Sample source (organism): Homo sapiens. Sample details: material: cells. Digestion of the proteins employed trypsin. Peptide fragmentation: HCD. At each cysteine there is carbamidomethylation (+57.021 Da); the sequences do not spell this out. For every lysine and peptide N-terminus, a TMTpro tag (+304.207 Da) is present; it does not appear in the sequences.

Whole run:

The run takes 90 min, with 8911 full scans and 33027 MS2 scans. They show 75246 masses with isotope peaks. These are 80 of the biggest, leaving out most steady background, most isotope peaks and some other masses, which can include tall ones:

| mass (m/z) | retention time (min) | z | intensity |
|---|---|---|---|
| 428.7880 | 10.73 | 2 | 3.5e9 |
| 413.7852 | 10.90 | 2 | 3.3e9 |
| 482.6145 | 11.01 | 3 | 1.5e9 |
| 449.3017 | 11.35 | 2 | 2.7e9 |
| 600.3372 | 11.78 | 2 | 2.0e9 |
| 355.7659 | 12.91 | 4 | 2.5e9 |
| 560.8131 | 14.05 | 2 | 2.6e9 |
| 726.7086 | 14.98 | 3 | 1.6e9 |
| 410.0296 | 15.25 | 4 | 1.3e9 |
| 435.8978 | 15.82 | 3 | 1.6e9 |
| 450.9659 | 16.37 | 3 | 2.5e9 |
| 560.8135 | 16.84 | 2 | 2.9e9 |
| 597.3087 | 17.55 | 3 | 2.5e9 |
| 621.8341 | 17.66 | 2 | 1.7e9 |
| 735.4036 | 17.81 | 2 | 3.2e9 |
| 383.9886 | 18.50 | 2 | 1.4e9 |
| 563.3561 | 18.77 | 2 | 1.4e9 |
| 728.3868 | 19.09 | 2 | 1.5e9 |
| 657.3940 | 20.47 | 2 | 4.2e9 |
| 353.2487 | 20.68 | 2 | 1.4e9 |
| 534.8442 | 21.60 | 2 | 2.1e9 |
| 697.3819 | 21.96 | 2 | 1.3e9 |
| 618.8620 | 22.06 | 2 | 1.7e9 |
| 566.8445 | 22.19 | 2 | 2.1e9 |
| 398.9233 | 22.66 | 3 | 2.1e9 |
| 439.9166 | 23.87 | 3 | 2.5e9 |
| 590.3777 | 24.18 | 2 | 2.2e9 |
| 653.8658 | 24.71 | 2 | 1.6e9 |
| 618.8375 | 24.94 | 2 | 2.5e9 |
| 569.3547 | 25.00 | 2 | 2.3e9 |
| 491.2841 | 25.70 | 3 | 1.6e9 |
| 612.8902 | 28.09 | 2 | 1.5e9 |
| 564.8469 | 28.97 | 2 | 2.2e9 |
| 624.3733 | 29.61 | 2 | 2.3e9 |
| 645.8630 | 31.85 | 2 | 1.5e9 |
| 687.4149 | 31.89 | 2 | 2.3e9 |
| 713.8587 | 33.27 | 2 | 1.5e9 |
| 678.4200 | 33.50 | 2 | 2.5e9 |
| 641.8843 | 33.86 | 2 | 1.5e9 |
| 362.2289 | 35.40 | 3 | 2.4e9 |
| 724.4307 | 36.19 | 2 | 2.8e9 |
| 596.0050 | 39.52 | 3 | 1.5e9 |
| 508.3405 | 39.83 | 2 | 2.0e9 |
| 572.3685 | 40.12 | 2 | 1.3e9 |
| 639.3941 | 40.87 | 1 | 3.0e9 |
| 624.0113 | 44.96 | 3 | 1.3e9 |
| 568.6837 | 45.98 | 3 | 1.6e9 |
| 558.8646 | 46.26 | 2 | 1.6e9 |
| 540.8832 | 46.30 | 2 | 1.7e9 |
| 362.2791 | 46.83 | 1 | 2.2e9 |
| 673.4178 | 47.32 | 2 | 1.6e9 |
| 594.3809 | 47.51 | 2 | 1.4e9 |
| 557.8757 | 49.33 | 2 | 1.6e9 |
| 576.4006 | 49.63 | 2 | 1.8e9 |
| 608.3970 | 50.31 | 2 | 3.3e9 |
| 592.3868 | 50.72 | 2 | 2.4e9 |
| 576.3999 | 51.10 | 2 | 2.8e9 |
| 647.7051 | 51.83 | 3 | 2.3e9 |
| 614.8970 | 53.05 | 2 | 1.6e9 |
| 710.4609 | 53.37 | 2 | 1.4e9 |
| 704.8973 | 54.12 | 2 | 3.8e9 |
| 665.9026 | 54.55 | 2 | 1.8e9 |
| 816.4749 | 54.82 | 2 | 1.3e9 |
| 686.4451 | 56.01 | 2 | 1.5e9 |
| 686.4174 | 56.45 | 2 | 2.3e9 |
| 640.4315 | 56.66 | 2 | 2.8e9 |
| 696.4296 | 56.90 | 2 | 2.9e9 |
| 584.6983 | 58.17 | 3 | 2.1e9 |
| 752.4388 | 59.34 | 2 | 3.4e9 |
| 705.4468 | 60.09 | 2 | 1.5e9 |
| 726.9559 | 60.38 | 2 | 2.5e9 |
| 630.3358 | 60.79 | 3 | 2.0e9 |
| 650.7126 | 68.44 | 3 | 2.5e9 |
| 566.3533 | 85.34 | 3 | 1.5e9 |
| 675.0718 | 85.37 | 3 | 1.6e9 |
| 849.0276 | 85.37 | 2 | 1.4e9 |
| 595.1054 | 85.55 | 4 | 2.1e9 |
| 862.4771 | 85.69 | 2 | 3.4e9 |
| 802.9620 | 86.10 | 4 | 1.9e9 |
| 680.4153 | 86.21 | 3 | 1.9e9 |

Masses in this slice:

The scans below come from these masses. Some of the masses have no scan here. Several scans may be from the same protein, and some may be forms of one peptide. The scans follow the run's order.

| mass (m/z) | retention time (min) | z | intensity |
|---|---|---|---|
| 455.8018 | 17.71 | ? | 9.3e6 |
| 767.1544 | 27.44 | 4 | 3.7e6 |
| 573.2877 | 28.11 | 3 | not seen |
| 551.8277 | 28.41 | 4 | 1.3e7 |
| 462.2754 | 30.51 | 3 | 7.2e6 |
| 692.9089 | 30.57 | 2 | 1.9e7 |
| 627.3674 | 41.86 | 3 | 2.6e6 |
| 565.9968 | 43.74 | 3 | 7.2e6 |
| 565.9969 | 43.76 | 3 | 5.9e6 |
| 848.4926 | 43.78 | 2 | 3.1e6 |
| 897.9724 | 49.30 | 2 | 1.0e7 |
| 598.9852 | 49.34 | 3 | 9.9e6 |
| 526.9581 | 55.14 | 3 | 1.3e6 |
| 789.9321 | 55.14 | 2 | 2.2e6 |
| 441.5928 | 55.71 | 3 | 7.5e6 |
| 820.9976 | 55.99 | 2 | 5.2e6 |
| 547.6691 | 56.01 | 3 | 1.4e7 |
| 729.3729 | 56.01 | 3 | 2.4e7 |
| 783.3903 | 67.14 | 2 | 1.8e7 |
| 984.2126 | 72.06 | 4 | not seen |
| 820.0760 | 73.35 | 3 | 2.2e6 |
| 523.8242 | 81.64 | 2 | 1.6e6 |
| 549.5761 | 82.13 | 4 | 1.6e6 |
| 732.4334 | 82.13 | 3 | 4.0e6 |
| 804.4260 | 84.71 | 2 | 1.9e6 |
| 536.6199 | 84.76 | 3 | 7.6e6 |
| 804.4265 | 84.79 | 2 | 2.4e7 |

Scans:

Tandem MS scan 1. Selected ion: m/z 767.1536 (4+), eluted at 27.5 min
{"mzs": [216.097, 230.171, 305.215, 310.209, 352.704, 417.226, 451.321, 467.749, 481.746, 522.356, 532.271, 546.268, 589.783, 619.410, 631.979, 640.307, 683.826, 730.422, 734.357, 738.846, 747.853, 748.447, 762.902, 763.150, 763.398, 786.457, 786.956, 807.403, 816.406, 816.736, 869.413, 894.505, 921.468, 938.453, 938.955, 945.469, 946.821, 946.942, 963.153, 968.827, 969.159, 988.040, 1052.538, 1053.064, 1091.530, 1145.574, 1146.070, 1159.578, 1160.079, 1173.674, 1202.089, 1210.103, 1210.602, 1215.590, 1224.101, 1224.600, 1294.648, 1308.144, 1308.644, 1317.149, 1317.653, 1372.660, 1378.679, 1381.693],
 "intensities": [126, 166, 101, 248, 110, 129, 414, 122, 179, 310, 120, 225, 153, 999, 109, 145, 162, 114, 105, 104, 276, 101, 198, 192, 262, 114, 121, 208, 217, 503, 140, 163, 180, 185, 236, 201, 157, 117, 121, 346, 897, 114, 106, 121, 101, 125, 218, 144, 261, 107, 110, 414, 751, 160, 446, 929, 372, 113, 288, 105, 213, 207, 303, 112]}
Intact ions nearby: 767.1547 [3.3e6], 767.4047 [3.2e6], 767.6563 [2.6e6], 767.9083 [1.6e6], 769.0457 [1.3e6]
Annotated peaks:
m/z 451.321: y1+ +K
m/z 522.356: y2+ +A
m/z 619.410: y3+ +P
m/z 310.209: y3++
m/z 748.447: y4+ +E
m/z 1173.674: y8+
m/z 786.457: y11++ +IER
m/z 988.040: y15++
m/z 352.704: b3++ +RNE
m/z 417.226: b4++ +E
m/z 481.746: b5++ +E
m/z 1091.530: b6+ +E
m/z 546.268: b6++
m/z 589.783: b7++ +S
m/z 640.307: b8++ +T
m/z 683.826: b9++ +S
m/z 747.853: b10++ +Q
m/z 1159.578: b17++
m/z 1224.101: b18++ +E
m/z 816.406: b18+++
m/z 1308.144: b20++ +PA
m/z 738.846: b10-H2O++
m/z 938.453: b13-NH3++
m/z 1215.590: b18-NH3++
m/z 762.902: precursor-NH3++++
m/z 216.097: SQ internal
m/z 305.215: cleaved tag
m/z 763.150: precursor-NH3++++ iso1
m/z 763.398: precursor-NH3++++ iso2
m/z 786.956: y11++ iso1
m/z 816.736: b18+++ iso1
m/z 938.955: b13-NH3++ iso1
m/z 1160.079: b17++ iso1
m/z 1224.600: b18++ iso1
m/z 1308.644: b20++ iso1
Top candidate: RNEEEESTSQIERPLSQEPAK
Posterior probability: 99%
From: RNA-binding protein 34 (RBM34, P42696)

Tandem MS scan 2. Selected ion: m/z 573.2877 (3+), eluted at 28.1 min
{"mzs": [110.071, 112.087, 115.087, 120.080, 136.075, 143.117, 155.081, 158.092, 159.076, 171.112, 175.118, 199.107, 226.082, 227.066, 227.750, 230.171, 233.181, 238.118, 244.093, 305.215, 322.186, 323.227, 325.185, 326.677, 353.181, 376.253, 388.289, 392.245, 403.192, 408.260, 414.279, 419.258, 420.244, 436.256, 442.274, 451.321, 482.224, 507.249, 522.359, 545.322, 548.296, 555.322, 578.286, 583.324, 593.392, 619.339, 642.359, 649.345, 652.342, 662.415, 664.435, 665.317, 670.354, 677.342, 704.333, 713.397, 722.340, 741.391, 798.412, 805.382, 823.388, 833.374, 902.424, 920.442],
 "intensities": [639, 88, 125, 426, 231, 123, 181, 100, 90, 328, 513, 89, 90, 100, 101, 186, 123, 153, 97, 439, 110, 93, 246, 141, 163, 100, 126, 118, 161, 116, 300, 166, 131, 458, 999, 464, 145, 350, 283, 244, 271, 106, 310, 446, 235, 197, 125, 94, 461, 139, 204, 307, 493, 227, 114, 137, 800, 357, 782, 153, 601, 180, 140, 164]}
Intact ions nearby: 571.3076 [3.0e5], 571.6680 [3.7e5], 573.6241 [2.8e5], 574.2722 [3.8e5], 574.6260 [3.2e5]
Annotated peaks:
m/z 175.118: y1+ +R
m/z 507.249: y5+
m/z 578.286: y6+ +A
m/z 665.317: y7+ +S
m/z 722.340: y8+ +G
m/z 823.388: y9+ +T
m/z 920.442: y10+ +P
m/z 436.256: b1+ +M
m/z 583.324: b2+ +F
m/z 670.354: b3+ +S
m/z 741.391: b4+ +A
m/z 798.412: b5+ +G
m/z 158.092: y1-NH3+
m/z 403.192: y4-NH3+
m/z 704.333: y8-H2O+
m/z 805.382: y9-H2O+
m/z 902.424: y10-H2O+
m/z 652.342: b3-H2O+
m/z 408.260: a1+
m/z 555.322: a2+
m/z 642.359: a3+
m/z 713.397: a4+
m/z 155.081: GP internal
m/z 159.076: SA internal
m/z 171.112: PT-CO internal
m/z 199.107: PT internal
m/z 112.087: immonium R-NH3
m/z 120.080: immonium F
m/z 305.215: cleaved tag
Top candidate: MFSAGPTGSASSSAR
Posterior probability: 99%
From: Serine/threonine-protein kinase ULK1 (ULK1, O75385)

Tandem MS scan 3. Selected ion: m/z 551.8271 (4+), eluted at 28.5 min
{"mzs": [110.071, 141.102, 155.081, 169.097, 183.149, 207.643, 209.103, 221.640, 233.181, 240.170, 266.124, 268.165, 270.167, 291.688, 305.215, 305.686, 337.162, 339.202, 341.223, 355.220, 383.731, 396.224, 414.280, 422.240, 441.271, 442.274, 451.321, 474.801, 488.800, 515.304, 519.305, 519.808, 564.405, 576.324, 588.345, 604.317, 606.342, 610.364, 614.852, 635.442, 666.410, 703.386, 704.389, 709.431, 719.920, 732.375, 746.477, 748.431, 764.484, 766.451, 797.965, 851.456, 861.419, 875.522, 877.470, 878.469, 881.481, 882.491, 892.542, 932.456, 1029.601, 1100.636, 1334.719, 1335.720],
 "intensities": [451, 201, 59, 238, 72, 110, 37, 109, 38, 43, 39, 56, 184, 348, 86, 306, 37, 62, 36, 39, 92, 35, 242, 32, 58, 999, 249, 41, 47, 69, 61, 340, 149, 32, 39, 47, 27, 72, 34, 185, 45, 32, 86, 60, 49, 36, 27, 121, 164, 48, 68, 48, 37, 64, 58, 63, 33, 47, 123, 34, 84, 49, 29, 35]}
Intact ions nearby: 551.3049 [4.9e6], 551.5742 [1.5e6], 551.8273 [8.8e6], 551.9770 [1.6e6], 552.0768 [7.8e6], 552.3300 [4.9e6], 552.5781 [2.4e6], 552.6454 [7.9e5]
Annotated peaks:
m/z 451.321: y1+ +K
m/z 564.405: y2+ +L
m/z 635.442: y3+ +A
m/z 764.484: y4+ +E
m/z 892.542: y5+ +Q
m/z 1029.601: y6+ +H
m/z 515.304: y6++
m/z 1100.636: y7+ +A
m/z 614.852: y8++ +Q
m/z 719.920: y10++ +PI
m/z 748.431: y11++ +G
m/z 797.965: y12++ +V
m/z 442.274: b1+ +H
m/z 221.640: b1++
m/z 270.167: b2++ +P
m/z 610.364: b3+ +A
m/z 305.686: b3++
m/z 709.431: b4+ +V
m/z 355.220: b4++
m/z 766.451: b5+ +G
m/z 383.731: b5++
m/z 488.800: b7++ +PI
m/z 588.345: b9++ +QA
m/z 746.477: y4-H2O+
m/z 875.522: y5-NH3+
m/z 606.342: y8-NH3++
m/z 414.280: a1+
m/z 141.102: PA-CO internal
m/z 155.081: GP internal
m/z 169.097: PA internal
m/z 209.103: AH internal
m/z 266.124: HQ internal
m/z 268.165: PAV internal
m/z 337.162: QAH internal
m/z 339.202: PIQ internal
m/z 396.224: GPIQ internal
m/z 422.240: PAVGP internal
m/z 110.071: immonium H
m/z 305.215: cleaved tag
Top candidate: HPAVGPIQAHQEALK
Posterior probability: 99%
From: Envoplakin (EVPL, Q92817) (or a close relative)

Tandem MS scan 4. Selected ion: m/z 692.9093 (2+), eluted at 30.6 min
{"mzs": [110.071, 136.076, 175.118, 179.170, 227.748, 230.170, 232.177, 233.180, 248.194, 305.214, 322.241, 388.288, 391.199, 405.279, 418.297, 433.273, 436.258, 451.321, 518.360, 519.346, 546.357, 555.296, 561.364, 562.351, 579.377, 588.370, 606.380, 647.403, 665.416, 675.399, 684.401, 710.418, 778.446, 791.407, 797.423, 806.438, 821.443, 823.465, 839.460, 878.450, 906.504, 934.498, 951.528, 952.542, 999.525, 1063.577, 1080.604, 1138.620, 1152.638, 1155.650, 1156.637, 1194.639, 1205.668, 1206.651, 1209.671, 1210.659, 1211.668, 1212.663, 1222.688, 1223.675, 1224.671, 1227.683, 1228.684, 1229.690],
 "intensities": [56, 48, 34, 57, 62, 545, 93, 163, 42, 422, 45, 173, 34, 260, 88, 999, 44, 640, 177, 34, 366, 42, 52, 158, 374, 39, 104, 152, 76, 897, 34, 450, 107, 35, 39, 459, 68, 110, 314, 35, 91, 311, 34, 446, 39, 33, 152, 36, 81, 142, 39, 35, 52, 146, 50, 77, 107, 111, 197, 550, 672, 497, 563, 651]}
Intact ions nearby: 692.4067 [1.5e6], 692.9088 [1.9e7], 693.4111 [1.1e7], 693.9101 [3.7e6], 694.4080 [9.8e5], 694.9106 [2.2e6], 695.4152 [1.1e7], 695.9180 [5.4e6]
Annotated peaks:
m/z 451.321: y1+ +K
m/z 579.377: y3+ +AG
m/z 710.418: y4+ +M
m/z 839.460: y5+ +E
m/z 418.297: b1+ +L
m/z 546.357: b2+ +Q
m/z 675.399: b3+ +E
m/z 806.438: b4+ +M
m/z 934.498: b6+ +AG
m/z 561.364: y3-H2O+
m/z 562.351: y3-NH3+
m/z 821.443: y5-H2O+
m/z 518.360: a2+
m/z 647.403: a3+
m/z 778.446: a4+
m/z 906.504: a6+
m/z 684.401: precursor-NH3++
m/z 305.214: cleaved tag
Top candidate: LQEMAGK
Posterior probability: 90%
From: Envoplakin (EVPL, Q92817)

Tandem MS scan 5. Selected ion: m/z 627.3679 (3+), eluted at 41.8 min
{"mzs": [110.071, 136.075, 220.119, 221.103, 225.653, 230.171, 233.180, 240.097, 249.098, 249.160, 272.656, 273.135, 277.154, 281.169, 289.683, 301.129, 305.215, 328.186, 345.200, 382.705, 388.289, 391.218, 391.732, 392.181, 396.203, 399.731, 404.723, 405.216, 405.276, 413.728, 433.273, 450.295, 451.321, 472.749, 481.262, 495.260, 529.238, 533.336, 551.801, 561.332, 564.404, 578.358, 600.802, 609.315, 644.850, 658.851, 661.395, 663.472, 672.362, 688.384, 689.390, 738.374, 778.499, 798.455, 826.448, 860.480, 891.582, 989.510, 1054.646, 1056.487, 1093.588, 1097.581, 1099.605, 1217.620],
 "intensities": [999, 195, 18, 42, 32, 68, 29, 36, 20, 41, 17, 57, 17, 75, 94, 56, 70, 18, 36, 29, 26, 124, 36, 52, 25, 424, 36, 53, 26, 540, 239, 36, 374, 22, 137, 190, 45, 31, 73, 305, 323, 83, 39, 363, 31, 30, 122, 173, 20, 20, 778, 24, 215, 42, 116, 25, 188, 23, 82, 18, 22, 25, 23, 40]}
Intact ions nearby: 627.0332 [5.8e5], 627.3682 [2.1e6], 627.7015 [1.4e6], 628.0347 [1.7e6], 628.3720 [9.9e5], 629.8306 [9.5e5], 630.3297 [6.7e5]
Annotated peaks:
m/z 451.321: y1+ +K
m/z 564.404: y2+ +I
m/z 663.472: y3+ +V
m/z 778.499: y4+ +D
m/z 891.582: y5+ +L
m/z 1054.646: y6+ +Y
m/z 433.273: b1+ +Q
m/z 561.332: b2+ +Q
m/z 689.390: b3+ +Q
m/z 826.448: b4+ +H
m/z 413.728: b4++
m/z 989.510: b5+ +Y
m/z 495.260: b5++
m/z 551.801: b6++ +L
m/z 1217.620: b7+ +D
m/z 609.315: b7++
m/z 658.851: b8++ +V
m/z 672.362: b3-NH3+
m/z 404.723: b4-H2O++
m/z 405.216: b4-NH3++
m/z 600.802: b7-NH3++
m/z 405.276: a1+
m/z 533.336: a2+
m/z 661.395: a3+
m/z 798.455: a4+
m/z 249.160: YL-CO internal
m/z 273.135: HY-CO internal
m/z 277.154: YL internal
m/z 301.129: HY internal
m/z 328.186: LDV internal
m/z 392.181: YLD internal
m/z 529.238: HYLD internal
m/z 110.071: immonium H
m/z 136.075: immonium Y
m/z 305.215: cleaved tag
Top candidate: QQQHYLDVIK
Posterior probability: 99%
From: Importin-5 (IPO5, O00410)

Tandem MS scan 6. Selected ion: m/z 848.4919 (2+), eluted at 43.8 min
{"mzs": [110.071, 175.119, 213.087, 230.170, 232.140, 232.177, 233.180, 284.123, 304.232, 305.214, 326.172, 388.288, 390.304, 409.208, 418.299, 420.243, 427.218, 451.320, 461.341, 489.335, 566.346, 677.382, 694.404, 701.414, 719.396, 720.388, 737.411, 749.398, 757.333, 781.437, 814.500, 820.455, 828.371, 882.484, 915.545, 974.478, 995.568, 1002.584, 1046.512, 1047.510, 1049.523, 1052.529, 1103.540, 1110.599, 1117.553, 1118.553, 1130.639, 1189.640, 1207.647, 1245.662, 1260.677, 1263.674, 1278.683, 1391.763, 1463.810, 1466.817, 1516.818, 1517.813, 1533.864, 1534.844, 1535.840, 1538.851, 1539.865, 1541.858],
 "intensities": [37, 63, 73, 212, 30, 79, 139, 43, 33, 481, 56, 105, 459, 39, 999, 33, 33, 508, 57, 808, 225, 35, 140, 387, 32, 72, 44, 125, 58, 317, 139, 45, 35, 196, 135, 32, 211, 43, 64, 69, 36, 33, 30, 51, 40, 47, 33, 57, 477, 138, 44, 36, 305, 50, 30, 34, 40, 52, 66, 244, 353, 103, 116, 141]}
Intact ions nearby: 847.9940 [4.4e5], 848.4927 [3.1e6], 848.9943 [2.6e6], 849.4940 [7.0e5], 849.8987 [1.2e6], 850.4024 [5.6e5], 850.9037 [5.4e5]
Annotated peaks:
m/z 451.320: y1+ +K
m/z 566.346: y2+ +D
m/z 694.404: y3+ +Q
m/z 781.437: y4+ +S
m/z 882.484: y5+ +T
m/z 995.568: y6+ +L
m/z 1110.599: y7+ +D
m/z 1207.647: y8+ +P
m/z 1278.683: y9+ +A
m/z 418.299: b1+ +I
m/z 489.335: b2+ +A
m/z 701.414: b4+ +PD
m/z 814.500: b5+ +L
m/z 915.545: b6+ +T
m/z 1002.584: b7+ +S
m/z 1130.639: b8+ +Q
m/z 1245.662: b9+ +D
m/z 677.382: y3-NH3+
m/z 1189.640: y8-H2O+
m/z 1260.677: y9-H2O+
m/z 390.304: a1+
m/z 461.341: a2+
m/z 213.087: PD internal
m/z 284.123: APD internal
m/z 326.172: PDL internal
m/z 427.218: PDLT internal
m/z 305.214: cleaved tag
Top candidate: IAPDLTSQDK
Posterior probability: 99%
From: Dihydroorotate dehydrogenase (quinone), mitochondrial (DHODH, Q02127)

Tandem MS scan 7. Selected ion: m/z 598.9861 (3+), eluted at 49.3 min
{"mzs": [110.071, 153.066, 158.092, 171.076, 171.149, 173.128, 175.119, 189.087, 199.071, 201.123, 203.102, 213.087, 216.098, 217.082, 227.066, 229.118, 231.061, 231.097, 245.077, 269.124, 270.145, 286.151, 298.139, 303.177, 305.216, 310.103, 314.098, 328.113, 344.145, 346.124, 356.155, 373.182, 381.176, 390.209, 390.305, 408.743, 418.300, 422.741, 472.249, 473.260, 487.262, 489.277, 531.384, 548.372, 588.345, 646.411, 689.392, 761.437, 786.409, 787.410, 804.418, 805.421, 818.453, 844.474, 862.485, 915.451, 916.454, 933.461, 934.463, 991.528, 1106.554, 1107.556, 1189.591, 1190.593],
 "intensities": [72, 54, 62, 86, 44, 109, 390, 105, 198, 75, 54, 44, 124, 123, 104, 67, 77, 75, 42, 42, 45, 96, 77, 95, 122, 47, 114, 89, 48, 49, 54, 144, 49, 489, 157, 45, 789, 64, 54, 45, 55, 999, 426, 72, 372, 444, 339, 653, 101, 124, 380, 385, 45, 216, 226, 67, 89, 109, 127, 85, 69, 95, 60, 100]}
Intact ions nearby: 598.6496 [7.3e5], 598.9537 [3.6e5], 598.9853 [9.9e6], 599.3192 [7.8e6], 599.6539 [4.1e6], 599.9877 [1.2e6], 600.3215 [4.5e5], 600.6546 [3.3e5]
Annotated peaks:
m/z 175.119: y1+ +R
m/z 303.177: y2+ +Q
m/z 390.209: y3+ +S
m/z 489.277: y4+ +V
m/z 588.345: y5+ +V
m/z 689.392: y6+ +T
m/z 804.418: y7+ +D
m/z 933.461: y8+ +E
m/z 418.300: b1+ +I
m/z 531.384: b2+ +L
m/z 646.411: b3+ +D
m/z 761.437: b4+ +D
m/z 862.485: b5+ +T
m/z 991.528: b6+ +E
m/z 1106.554: b7+ +D
m/z 158.092: y1-NH3+
m/z 286.151: y2-NH3+
m/z 373.182: y3-NH3+
m/z 472.249: y4-NH3+
m/z 786.409: y7-H2O+
m/z 915.451: y8-H2O+
m/z 844.474: b5-H2O+
m/z 1189.591: b8-H2O+
m/z 390.305: a1+
m/z 173.128: TV-CO internal
m/z 189.087: DT-CO internal
m/z 199.071: DT-H2O internal
m/z 201.123: TV internal
m/z 203.102: TE-CO internal
m/z 213.087: TE-H2O internal
m/z 216.098: SQ internal
m/z 217.082: DT internal
m/z 227.066: ED-H2O internal
m/z 229.118: LD internal
m/z 231.061: DD internal
m/z 231.097: TE internal
m/z 245.077: ED internal
m/z 328.113: DTE-H2O internal
m/z 344.145: LDD internal
m/z 346.124: DTE internal
m/z 305.216: cleaved tag
m/z 805.421: y7+ iso1
m/z 934.463: y8+ iso1
m/z 1107.556: b7+ iso1
Top candidate: ILDDTEDTVVSQR
Posterior probability: 99%
From: RNA-binding protein 34 (RBM34, P42696)

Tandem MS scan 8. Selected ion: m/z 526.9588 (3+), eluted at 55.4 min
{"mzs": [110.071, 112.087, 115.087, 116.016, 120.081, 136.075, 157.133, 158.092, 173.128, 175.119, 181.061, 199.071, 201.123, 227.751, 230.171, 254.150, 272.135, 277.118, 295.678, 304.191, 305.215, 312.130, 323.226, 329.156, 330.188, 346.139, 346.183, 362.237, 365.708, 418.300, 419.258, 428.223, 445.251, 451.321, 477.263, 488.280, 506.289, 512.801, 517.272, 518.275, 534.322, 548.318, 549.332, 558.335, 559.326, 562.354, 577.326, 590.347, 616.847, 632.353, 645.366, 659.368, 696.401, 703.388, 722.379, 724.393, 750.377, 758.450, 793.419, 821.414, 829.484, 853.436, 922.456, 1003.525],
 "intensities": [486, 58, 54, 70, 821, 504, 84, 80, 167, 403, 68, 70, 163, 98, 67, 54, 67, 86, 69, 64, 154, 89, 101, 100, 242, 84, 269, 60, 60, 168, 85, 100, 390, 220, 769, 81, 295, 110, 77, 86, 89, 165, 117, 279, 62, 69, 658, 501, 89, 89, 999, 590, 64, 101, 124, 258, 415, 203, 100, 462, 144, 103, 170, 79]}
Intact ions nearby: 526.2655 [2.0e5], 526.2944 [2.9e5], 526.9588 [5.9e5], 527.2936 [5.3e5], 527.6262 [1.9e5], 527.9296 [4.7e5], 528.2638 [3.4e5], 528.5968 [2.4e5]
Annotated peaks:
m/z 175.119: y1+ +R
m/z 346.183: y3+ +GN
m/z 445.251: y4+ +V
m/z 558.335: y5+ +L
m/z 645.366: y6+ +S
m/z 758.450: y7+ +I
m/z 829.484: y8+ +A
m/z 362.237: b1+ +G
m/z 477.263: b2+ +D
m/z 590.347: b3+ +L
m/z 750.377: b4+ +C
m/z 821.414: b5+ +A
m/z 158.092: y1-NH3+
m/z 272.135: y2-NH3+
m/z 329.156: y3-NH3+
m/z 428.223: y4-NH3+
m/z 1003.525: b7-H2O+
m/z 562.354: a3+
m/z 722.379: a4+
m/z 793.419: a5+
m/z 173.128: IS-CO internal
m/z 201.123: IS internal
m/z 112.087: immonium R-NH3
m/z 305.215: cleaved tag
Top candidate: GDLCAISLVGNR
Posterior probability: 99%
From: Eukaryotic translation initiation factor 2D (EIF2D, P41214)

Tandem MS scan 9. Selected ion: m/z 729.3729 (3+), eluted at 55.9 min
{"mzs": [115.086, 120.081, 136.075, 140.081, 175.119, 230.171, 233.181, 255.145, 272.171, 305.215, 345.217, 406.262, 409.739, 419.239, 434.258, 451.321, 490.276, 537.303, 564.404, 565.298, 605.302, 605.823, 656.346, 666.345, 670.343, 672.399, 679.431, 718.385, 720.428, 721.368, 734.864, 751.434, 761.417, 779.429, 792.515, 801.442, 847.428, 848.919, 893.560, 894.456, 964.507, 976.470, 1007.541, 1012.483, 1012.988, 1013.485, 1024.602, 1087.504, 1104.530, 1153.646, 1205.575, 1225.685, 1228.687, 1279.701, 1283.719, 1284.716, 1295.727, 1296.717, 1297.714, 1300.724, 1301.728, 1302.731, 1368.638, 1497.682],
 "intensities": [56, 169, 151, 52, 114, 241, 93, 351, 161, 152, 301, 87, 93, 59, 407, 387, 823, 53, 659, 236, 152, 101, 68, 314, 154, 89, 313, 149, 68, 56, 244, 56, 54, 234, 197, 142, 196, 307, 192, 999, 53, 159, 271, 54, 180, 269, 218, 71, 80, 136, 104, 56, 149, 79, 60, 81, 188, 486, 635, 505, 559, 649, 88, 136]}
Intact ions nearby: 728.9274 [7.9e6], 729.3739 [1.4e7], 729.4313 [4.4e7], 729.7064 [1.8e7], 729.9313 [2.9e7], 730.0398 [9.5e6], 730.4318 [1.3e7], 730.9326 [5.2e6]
Annotated peaks:
m/z 175.119: y1+ +R
m/z 272.171: y2+ +P
m/z 419.239: y3+ +F
m/z 490.276: y4+ +A
m/z 605.302: y5+ +D
m/z 718.385: y6+ +I
m/z 847.428: y7+ +E
m/z 976.470: y8+ +E
m/z 1104.530: y9+ +Q
m/z 1205.575: y10+ +T
m/z 1368.638: y11+ +Y
m/z 1497.682: y12+ +E
m/z 345.217: b3++ +RLD
m/z 409.739: b4++ +E
m/z 605.823: b7++ +YTQ
m/z 670.343: b8++ +E
m/z 734.864: b9++ +E
m/z 848.919: b11++ +ID
m/z 255.145: y2-NH3+
m/z 1087.504: y9-NH3+
m/z 672.399: b3-NH3+
m/z 801.442: b4-NH3+
m/z 964.507: b5-NH3+
m/z 120.081: immonium F
m/z 136.075: immonium Y
m/z 305.215: cleaved tag
Top candidate: RLDEYTQEEIDAFPR
Posterior probability: 99%
From: Large ribosomal subunit protein uL13m (MRPL13, Q9BYD1)

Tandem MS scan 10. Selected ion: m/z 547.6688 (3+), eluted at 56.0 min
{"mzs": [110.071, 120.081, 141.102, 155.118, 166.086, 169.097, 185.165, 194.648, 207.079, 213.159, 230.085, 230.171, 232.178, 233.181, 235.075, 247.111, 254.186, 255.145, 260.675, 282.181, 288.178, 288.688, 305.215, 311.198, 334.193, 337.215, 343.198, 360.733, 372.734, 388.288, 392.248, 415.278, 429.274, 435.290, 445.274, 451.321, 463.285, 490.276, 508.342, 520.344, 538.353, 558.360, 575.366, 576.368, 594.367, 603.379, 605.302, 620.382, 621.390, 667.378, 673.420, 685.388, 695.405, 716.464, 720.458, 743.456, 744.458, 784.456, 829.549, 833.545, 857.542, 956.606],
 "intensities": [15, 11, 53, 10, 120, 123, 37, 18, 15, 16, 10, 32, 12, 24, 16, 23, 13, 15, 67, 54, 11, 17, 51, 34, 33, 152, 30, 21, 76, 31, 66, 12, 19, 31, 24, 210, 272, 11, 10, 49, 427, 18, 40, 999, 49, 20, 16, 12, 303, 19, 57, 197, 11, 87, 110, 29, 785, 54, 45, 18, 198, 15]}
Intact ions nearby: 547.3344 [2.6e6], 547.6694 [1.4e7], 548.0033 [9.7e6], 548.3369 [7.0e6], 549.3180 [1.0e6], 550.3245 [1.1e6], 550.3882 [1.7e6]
Annotated peaks:
m/z 451.321: y1+ +K
m/z 538.353: y2+ +S
m/z 685.388: y3+ +M[Oxidation]
m/z 343.198: y3++
m/z 784.456: y4+ +V
m/z 392.248: b1+ +S
m/z 463.285: b2+ +A
m/z 576.368: b3+ +L
m/z 673.420: b4+ +P
m/z 744.458: b5+ +A
m/z 857.542: b6+ +L
m/z 956.606: b7+ +V
m/z 520.344: y2-H2O+
m/z 260.675: y2-H2O++
m/z 621.390: y3-CH4SO+
m/z 667.378: y3-H2O+
m/z 311.198: y3-CH4SO++
m/z 334.193: y3-H2O++
m/z 720.458: y4-CH4SO+
m/z 833.545: y5-CH4SO+
m/z 445.274: b2-H2O+
m/z 558.360: b3-H2O+
m/z 435.290: a2+
m/z 716.464: a5+
m/z 829.549: a6+
m/z 141.102: PA-CO internal
m/z 169.097: PA internal
m/z 185.165: LV-CO internal
m/z 207.079: M[Oxidation]S-CO internal
m/z 213.159: LV internal
m/z 235.075: M[Oxidation]S internal
m/z 247.111: VM[Oxidation] internal
m/z 282.181: ALP internal
m/z 305.215: cleaved tag
Top candidate: SALPALVM[Oxidation]SK
Posterior probability: 99%
From: Large ribosomal subunit protein uL4 (RPL4, P36578)

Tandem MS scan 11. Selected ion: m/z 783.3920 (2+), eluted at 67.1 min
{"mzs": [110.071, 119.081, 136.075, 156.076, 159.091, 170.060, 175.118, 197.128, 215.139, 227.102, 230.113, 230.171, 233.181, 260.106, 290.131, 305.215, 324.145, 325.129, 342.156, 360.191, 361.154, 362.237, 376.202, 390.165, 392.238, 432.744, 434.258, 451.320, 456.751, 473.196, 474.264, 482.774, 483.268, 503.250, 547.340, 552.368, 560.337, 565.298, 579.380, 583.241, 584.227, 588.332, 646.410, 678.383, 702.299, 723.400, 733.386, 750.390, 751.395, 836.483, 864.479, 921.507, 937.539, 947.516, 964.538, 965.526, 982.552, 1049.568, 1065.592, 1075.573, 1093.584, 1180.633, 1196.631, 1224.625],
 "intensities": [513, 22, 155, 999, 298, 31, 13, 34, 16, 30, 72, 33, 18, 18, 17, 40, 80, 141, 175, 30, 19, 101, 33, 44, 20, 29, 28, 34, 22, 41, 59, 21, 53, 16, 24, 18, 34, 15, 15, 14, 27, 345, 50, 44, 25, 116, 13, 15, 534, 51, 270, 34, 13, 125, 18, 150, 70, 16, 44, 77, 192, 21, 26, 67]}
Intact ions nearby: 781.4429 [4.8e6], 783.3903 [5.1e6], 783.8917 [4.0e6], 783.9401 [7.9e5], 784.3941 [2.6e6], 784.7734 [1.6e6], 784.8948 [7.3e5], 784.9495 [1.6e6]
Annotated peaks:
m/z 156.076: y1+ +H
m/z 342.156: y2+ +W
m/z 473.196: y3+ +M
m/z 702.299: y5+ +TQ
m/z 362.237: b1+ +G
m/z 588.332: b3+ +PE
m/z 751.395: b4+ +Y
m/z 864.479: b5+ +L
m/z 965.526: b6+ +T
m/z 1093.584: b7+ +Q
m/z 1224.625: b8+ +M
m/z 324.145: y2-H2O+
m/z 583.241: y4-H2O+
m/z 584.227: y4-NH3+
m/z 733.386: b4-H2O+
m/z 947.516: b6-H2O+
m/z 1075.573: b7-H2O+
m/z 560.337: a3+
m/z 723.400: a4+
m/z 836.483: a5+
m/z 1065.592: a7+
m/z 1196.631: a8+
m/z 197.128: LT-H2O internal
m/z 215.139: LT internal
m/z 227.102: PE internal
m/z 230.113: TQ internal
m/z 260.106: QM internal
m/z 361.154: TQM internal
m/z 390.165: PEY internal
m/z 503.250: PEYL internal
m/z 110.071: immonium H
m/z 136.075: immonium Y
m/z 159.091: immonium W
m/z 305.215: cleaved tag
Top candidate: GPEYLTQMWH
Posterior probability: 99%
From: Importin-5 (IPO5, O00410)

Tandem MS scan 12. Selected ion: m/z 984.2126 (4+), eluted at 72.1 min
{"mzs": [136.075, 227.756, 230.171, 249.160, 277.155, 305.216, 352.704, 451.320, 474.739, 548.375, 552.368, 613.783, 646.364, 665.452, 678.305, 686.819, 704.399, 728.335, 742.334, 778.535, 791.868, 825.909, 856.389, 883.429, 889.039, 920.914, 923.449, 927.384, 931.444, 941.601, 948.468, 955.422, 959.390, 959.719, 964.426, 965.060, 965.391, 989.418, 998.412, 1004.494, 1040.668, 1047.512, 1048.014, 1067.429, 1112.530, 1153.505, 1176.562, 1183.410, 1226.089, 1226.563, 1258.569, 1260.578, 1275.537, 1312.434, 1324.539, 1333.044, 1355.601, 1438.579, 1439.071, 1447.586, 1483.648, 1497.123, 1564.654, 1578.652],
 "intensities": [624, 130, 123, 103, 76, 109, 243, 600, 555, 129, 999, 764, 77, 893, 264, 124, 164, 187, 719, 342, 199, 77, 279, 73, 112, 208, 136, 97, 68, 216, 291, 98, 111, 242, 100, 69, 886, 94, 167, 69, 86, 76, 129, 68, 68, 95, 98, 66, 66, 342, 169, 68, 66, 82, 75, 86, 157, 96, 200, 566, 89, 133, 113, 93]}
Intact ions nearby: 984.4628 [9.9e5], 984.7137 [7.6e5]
Annotated peaks:
m/z 451.320: y1+ +K
m/z 552.368: y2+ +T
m/z 665.452: y3+ +L
m/z 778.535: y4+ +I
m/z 941.601: y5+ +Y
m/z 1040.668: y6+ +V
m/z 825.909: y11++
m/z 883.429: y12++ +D
m/z 1047.512: y15++ +SLQ
m/z 1176.562: y17++ +EE
m/z 1226.089: y18++ +V
m/z 704.399: b3+ +RQD
m/z 352.704: b3++
m/z 948.468: b5+ +ED
m/z 474.739: b5++
m/z 1226.563: b7+ +YD
m/z 613.783: b7++
m/z 1355.601: b8+ +E
m/z 678.305: b8++
m/z 1483.648: b9+ +Q
m/z 742.334: b9++
m/z 791.868: b10++ +V
m/z 856.389: b11++ +E
m/z 920.914: b12++ +E
m/z 964.426: b13++ +S
m/z 1275.537: b18++
m/z 1333.044: b19++ +D
m/z 1447.586: b21++ +ND
m/z 1497.123: b22++ +V
m/z 1578.652: b23++ +Y
m/z 931.444: b5-NH3+
m/z 955.422: b13-H2O++
m/z 1324.539: b19-NH3++
m/z 1438.579: b21-H2O++
m/z 1439.071: b21-NH3++
m/z 249.160: YI-CO internal
m/z 277.155: YI internal
m/z 136.075: immonium Y
m/z 305.216: cleaved tag
m/z 1048.014: y15++ iso1
Top candidate: RQDEDYDEQVEESLQDEDDNDVYILTK plus a sodium ion in place of a proton (+21.982 Da), site not determined
Posterior probability: 90%
From: Importin-5 (IPO5, O00410)

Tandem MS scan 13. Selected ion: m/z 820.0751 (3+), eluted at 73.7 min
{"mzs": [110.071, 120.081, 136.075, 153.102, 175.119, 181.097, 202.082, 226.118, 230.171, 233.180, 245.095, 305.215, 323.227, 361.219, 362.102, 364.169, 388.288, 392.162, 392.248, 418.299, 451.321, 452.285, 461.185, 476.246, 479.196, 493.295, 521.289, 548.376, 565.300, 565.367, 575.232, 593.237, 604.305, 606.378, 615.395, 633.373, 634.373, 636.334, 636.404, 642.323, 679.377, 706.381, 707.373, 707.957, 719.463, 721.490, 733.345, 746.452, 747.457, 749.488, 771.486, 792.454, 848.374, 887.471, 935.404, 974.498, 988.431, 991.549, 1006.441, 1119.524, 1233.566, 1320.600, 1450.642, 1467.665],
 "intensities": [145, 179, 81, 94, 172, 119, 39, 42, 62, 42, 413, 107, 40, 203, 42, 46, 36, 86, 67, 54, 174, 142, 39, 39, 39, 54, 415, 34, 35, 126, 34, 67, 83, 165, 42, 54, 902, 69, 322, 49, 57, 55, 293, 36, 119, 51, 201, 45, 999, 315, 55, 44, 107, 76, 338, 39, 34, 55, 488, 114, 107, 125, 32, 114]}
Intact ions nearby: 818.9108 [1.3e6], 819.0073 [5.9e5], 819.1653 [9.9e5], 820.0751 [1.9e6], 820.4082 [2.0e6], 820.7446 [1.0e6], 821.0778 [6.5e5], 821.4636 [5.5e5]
Annotated peaks:
m/z 175.119: y1+ +R
m/z 361.219: y3+ +SV
m/z 476.246: y4+ +D
m/z 604.305: y5+ +Q
m/z 733.345: y6+ +E
m/z 848.374: y7+ +D
m/z 935.404: y8+ +S
m/z 1006.441: y9+ +A
m/z 1119.524: y10+ +L
m/z 1233.566: y11+ +N
m/z 1320.600: y12+ +S
m/z 1467.665: y13+ +F
m/z 392.248: b1+ +S
m/z 521.289: b2+ +E
m/z 634.373: b3+ +I
m/z 747.457: b4+ +I
m/z 991.549: b6+ +PM[Oxidation]
m/z 988.431: y9-H2O+
m/z 1450.642: y13-NH3+
m/z 493.295: a2+
m/z 606.378: a3+
m/z 719.463: a4+
m/z 202.082: SN internal
m/z 245.095: PM[Oxidation] internal
m/z 392.162: PM[Oxidation]F internal
m/z 479.196: PM[Oxidation]FS internal
m/z 593.237: PM[Oxidation]FSN internal
m/z 120.081: immonium F
m/z 305.215: cleaved tag
Top candidate: SEIIPM[Oxidation]FSNLASDEQDSVR
Posterior probability: 99%
From: Serine/threonine-protein phosphatase 2A 65 kDa regulatory subunit A alpha isoform (PPP2R1A, P30153)

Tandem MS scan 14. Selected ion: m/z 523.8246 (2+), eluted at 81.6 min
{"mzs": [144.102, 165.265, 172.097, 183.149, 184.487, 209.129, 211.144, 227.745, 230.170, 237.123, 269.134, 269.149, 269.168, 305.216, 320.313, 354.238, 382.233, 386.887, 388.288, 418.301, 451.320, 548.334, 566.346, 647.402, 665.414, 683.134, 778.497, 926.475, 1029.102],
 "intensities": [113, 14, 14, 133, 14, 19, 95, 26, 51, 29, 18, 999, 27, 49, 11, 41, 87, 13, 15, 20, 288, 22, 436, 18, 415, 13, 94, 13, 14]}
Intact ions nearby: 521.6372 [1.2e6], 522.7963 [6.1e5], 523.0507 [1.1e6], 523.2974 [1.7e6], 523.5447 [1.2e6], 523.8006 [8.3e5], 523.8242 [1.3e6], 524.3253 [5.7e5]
Annotated peaks: no ion series assigned
Top candidate: unknown

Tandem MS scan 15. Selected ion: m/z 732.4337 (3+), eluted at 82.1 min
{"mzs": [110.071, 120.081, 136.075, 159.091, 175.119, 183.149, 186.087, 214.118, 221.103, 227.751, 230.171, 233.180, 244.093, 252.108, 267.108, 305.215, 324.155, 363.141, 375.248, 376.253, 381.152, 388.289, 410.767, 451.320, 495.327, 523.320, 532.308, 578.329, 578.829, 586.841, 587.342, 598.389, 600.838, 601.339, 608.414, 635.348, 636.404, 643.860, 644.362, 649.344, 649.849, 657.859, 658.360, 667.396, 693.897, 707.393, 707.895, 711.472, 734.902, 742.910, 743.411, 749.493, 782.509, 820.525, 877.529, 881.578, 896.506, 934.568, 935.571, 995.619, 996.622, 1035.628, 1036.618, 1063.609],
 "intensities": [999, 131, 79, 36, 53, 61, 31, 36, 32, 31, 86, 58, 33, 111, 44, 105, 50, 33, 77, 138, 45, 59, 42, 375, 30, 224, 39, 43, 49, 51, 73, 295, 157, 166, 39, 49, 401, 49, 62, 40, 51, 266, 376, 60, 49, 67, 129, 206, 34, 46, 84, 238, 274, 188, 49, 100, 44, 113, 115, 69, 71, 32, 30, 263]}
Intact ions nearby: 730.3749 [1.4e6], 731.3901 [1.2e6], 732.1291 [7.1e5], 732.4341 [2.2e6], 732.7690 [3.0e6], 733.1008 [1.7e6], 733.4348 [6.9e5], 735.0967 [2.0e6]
Annotated peaks:
m/z 451.320: y1+ +K
m/z 598.389: y2+ +F
m/z 711.472: y3+ +L
m/z 782.509: y4+ +A
m/z 881.578: y5+ +V
m/z 995.619: y6+ +N
m/z 376.253: b1+ +A
m/z 523.320: b2+ +F
m/z 636.404: b3+ +I
m/z 749.493: b4+ +L
m/z 820.525: b5+ +A
m/z 934.568: b6+ +N
m/z 1063.609: b7+ +E
m/z 600.838: b8++ +H
m/z 657.859: b9++ +N
m/z 707.393: b10++ +V
m/z 742.910: b11++ +A
m/z 649.344: b9-NH3++
m/z 495.327: a2+
m/z 608.414: a3+
m/z 186.087: AN internal
m/z 214.118: NV internal
m/z 244.093: NE internal
m/z 252.108: HN internal
m/z 267.108: EH internal
m/z 363.141: NEH-H2O internal
m/z 381.152: NEH internal
m/z 110.071: immonium H
m/z 120.081: immonium F
m/z 305.215: cleaved tag
m/z 601.339: b8++ iso1
m/z 649.849: b9-NH3++ iso1
m/z 658.360: b9++ iso1
m/z 935.571: b6+ iso1
m/z 996.622: y6+ iso1
Top candidate: AFILANEHNVALFK
Posterior probability: 99%
From: Importin-5 (IPO5, O00410)

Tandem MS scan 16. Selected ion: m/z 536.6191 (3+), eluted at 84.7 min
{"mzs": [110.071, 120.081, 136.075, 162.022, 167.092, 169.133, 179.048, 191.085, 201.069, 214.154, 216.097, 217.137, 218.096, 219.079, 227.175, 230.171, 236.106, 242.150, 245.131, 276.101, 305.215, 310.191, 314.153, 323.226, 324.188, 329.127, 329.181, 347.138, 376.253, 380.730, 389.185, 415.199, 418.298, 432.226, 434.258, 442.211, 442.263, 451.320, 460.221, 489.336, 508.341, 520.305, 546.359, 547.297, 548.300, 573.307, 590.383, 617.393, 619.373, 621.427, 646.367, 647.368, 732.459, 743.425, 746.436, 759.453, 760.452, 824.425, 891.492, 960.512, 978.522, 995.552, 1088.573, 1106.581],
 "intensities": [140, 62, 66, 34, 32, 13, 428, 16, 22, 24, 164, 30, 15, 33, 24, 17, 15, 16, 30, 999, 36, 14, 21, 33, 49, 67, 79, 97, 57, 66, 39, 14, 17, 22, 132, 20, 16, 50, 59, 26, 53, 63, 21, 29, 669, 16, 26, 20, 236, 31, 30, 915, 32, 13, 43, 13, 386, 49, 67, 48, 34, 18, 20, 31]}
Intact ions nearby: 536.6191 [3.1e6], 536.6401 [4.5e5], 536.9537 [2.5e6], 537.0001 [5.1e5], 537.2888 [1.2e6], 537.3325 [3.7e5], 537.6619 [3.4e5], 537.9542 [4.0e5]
Annotated peaks:
m/z 179.048: y1+ +C
m/z 276.101: y2+ +P
m/z 389.185: y3+ +L
m/z 434.258: b1+ +E
m/z 548.300: b2+ +N
m/z 647.368: b3+ +V
m/z 760.452: b4+ +I
m/z 891.492: b5+ +M
m/z 978.522: b6+ +S
m/z 1106.581: b7+ +Q
m/z 743.425: b4-NH3+
m/z 960.512: b6-H2O+
m/z 1088.573: b7-H2O+
m/z 520.305: a2+
m/z 619.373: a3+
m/z 732.459: a4+
m/z 191.085: MS-CO internal
m/z 201.069: MS-H2O internal
m/z 214.154: QI-CO internal
m/z 216.097: SQ internal
m/z 217.137: IM-CO internal
m/z 219.079: MS internal
m/z 227.175: IL internal
m/z 242.150: QI internal
m/z 245.131: IM internal
m/z 329.127: MSQ-H2O internal
m/z 329.181: SQI internal
m/z 347.138: MSQ internal
m/z 442.263: SQIL internal
m/z 460.221: IMSQ internal
m/z 305.215: cleaved tag
Top candidate: ENVIMSQILPC
Posterior probability: 99%
From: Serine/threonine-protein phosphatase 2A 65 kDa regulatory subunit A alpha isoform (PPP2R1A, P30153)

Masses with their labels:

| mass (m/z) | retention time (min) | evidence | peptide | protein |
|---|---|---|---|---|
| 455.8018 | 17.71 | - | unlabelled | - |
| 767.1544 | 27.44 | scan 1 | RNEEEESTSQIERPLSQEPAK | RBM34 |
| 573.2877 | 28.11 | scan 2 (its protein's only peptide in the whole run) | MFSAGPTGSASSSAR | ULK1 (rests on one peptide) |
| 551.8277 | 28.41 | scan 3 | HPAVGPIQAHQEALK | EVPL (or a close relative) |
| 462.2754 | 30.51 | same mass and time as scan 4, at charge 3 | LQEMAGK | EVPL |
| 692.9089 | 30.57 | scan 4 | LQEMAGK | EVPL |
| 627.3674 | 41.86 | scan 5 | QQQHYLDVIK | IPO5 |
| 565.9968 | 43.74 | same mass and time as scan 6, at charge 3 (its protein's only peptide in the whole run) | IAPDLTSQDK | DHODH (rests on one peptide) |
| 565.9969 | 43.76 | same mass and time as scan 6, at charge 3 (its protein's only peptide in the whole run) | IAPDLTSQDK | DHODH (rests on one peptide) |
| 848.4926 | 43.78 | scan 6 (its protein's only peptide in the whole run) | IAPDLTSQDK | DHODH (rests on one peptide) |
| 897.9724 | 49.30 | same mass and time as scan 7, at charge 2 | ILDDTEDTVVSQR | RBM34 |
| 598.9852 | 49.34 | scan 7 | ILDDTEDTVVSQR | RBM34 |
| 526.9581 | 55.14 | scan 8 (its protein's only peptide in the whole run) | GDLCAISLVGNR | EIF2D (rests on one peptide) |
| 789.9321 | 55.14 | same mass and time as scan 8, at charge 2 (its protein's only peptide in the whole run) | GDLCAISLVGNR | EIF2D (rests on one peptide) |
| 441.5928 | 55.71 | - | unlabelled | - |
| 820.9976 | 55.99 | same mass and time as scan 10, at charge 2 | SALPALVM[Oxidation]SK | RPL4 |
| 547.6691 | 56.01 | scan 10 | SALPALVM[Oxidation]SK | RPL4 |
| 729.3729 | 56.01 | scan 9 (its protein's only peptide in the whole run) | RLDEYTQEEIDAFPR | MRPL13 (rests on one peptide) |
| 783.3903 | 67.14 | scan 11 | GPEYLTQMWH | IPO5 |
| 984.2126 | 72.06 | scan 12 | RQDEDYDEQVEESLQDEDDNDVYILTK with a sodium ion in place of a proton (+21.982 Da) (unlocalised) | IPO5 |
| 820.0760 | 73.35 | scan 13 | SEIIPM[Oxidation]FSNLASDEQDSVR | PPP2R1A |
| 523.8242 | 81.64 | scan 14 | unlabelled | - |
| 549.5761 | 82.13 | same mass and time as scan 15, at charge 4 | AFILANEHNVALFK | IPO5 |
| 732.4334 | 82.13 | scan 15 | AFILANEHNVALFK | IPO5 |
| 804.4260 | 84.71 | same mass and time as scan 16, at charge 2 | ENVIMSQILPC | PPP2R1A |
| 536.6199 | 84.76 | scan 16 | ENVIMSQILPC | PPP2R1A |
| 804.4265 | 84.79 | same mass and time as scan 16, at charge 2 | ENVIMSQILPC | PPP2R1A |

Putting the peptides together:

- Scans 1 and 7: 2 peptides of RNA-binding protein 34 (RBM34, P42696). These scans cover residues 84-104 and 157-169 of its 430 residues.
- Scans 3 and 4: 2 peptides of Envoplakin (EVPL, Q92817). These scans cover residues 298-312 and 1217-1223 of its 2033 residues. 1 of the peptides could also come from a close relative.
- Scans 5, 11, 12 and 15: 4 peptides of Importin-5 (IPO5, O00410). These scans cover residues 165-174, 199-212, 738-747 and 815-841 of its 1097 residues.
- Scans 13 and 16: 2 peptides of Serine/threonine-protein phosphatase 2A 65 kDa regulatory subunit A alpha isoform (PPP2R1A, P30153). These scans cover residues 203-221 and 319-329 of its 589 residues.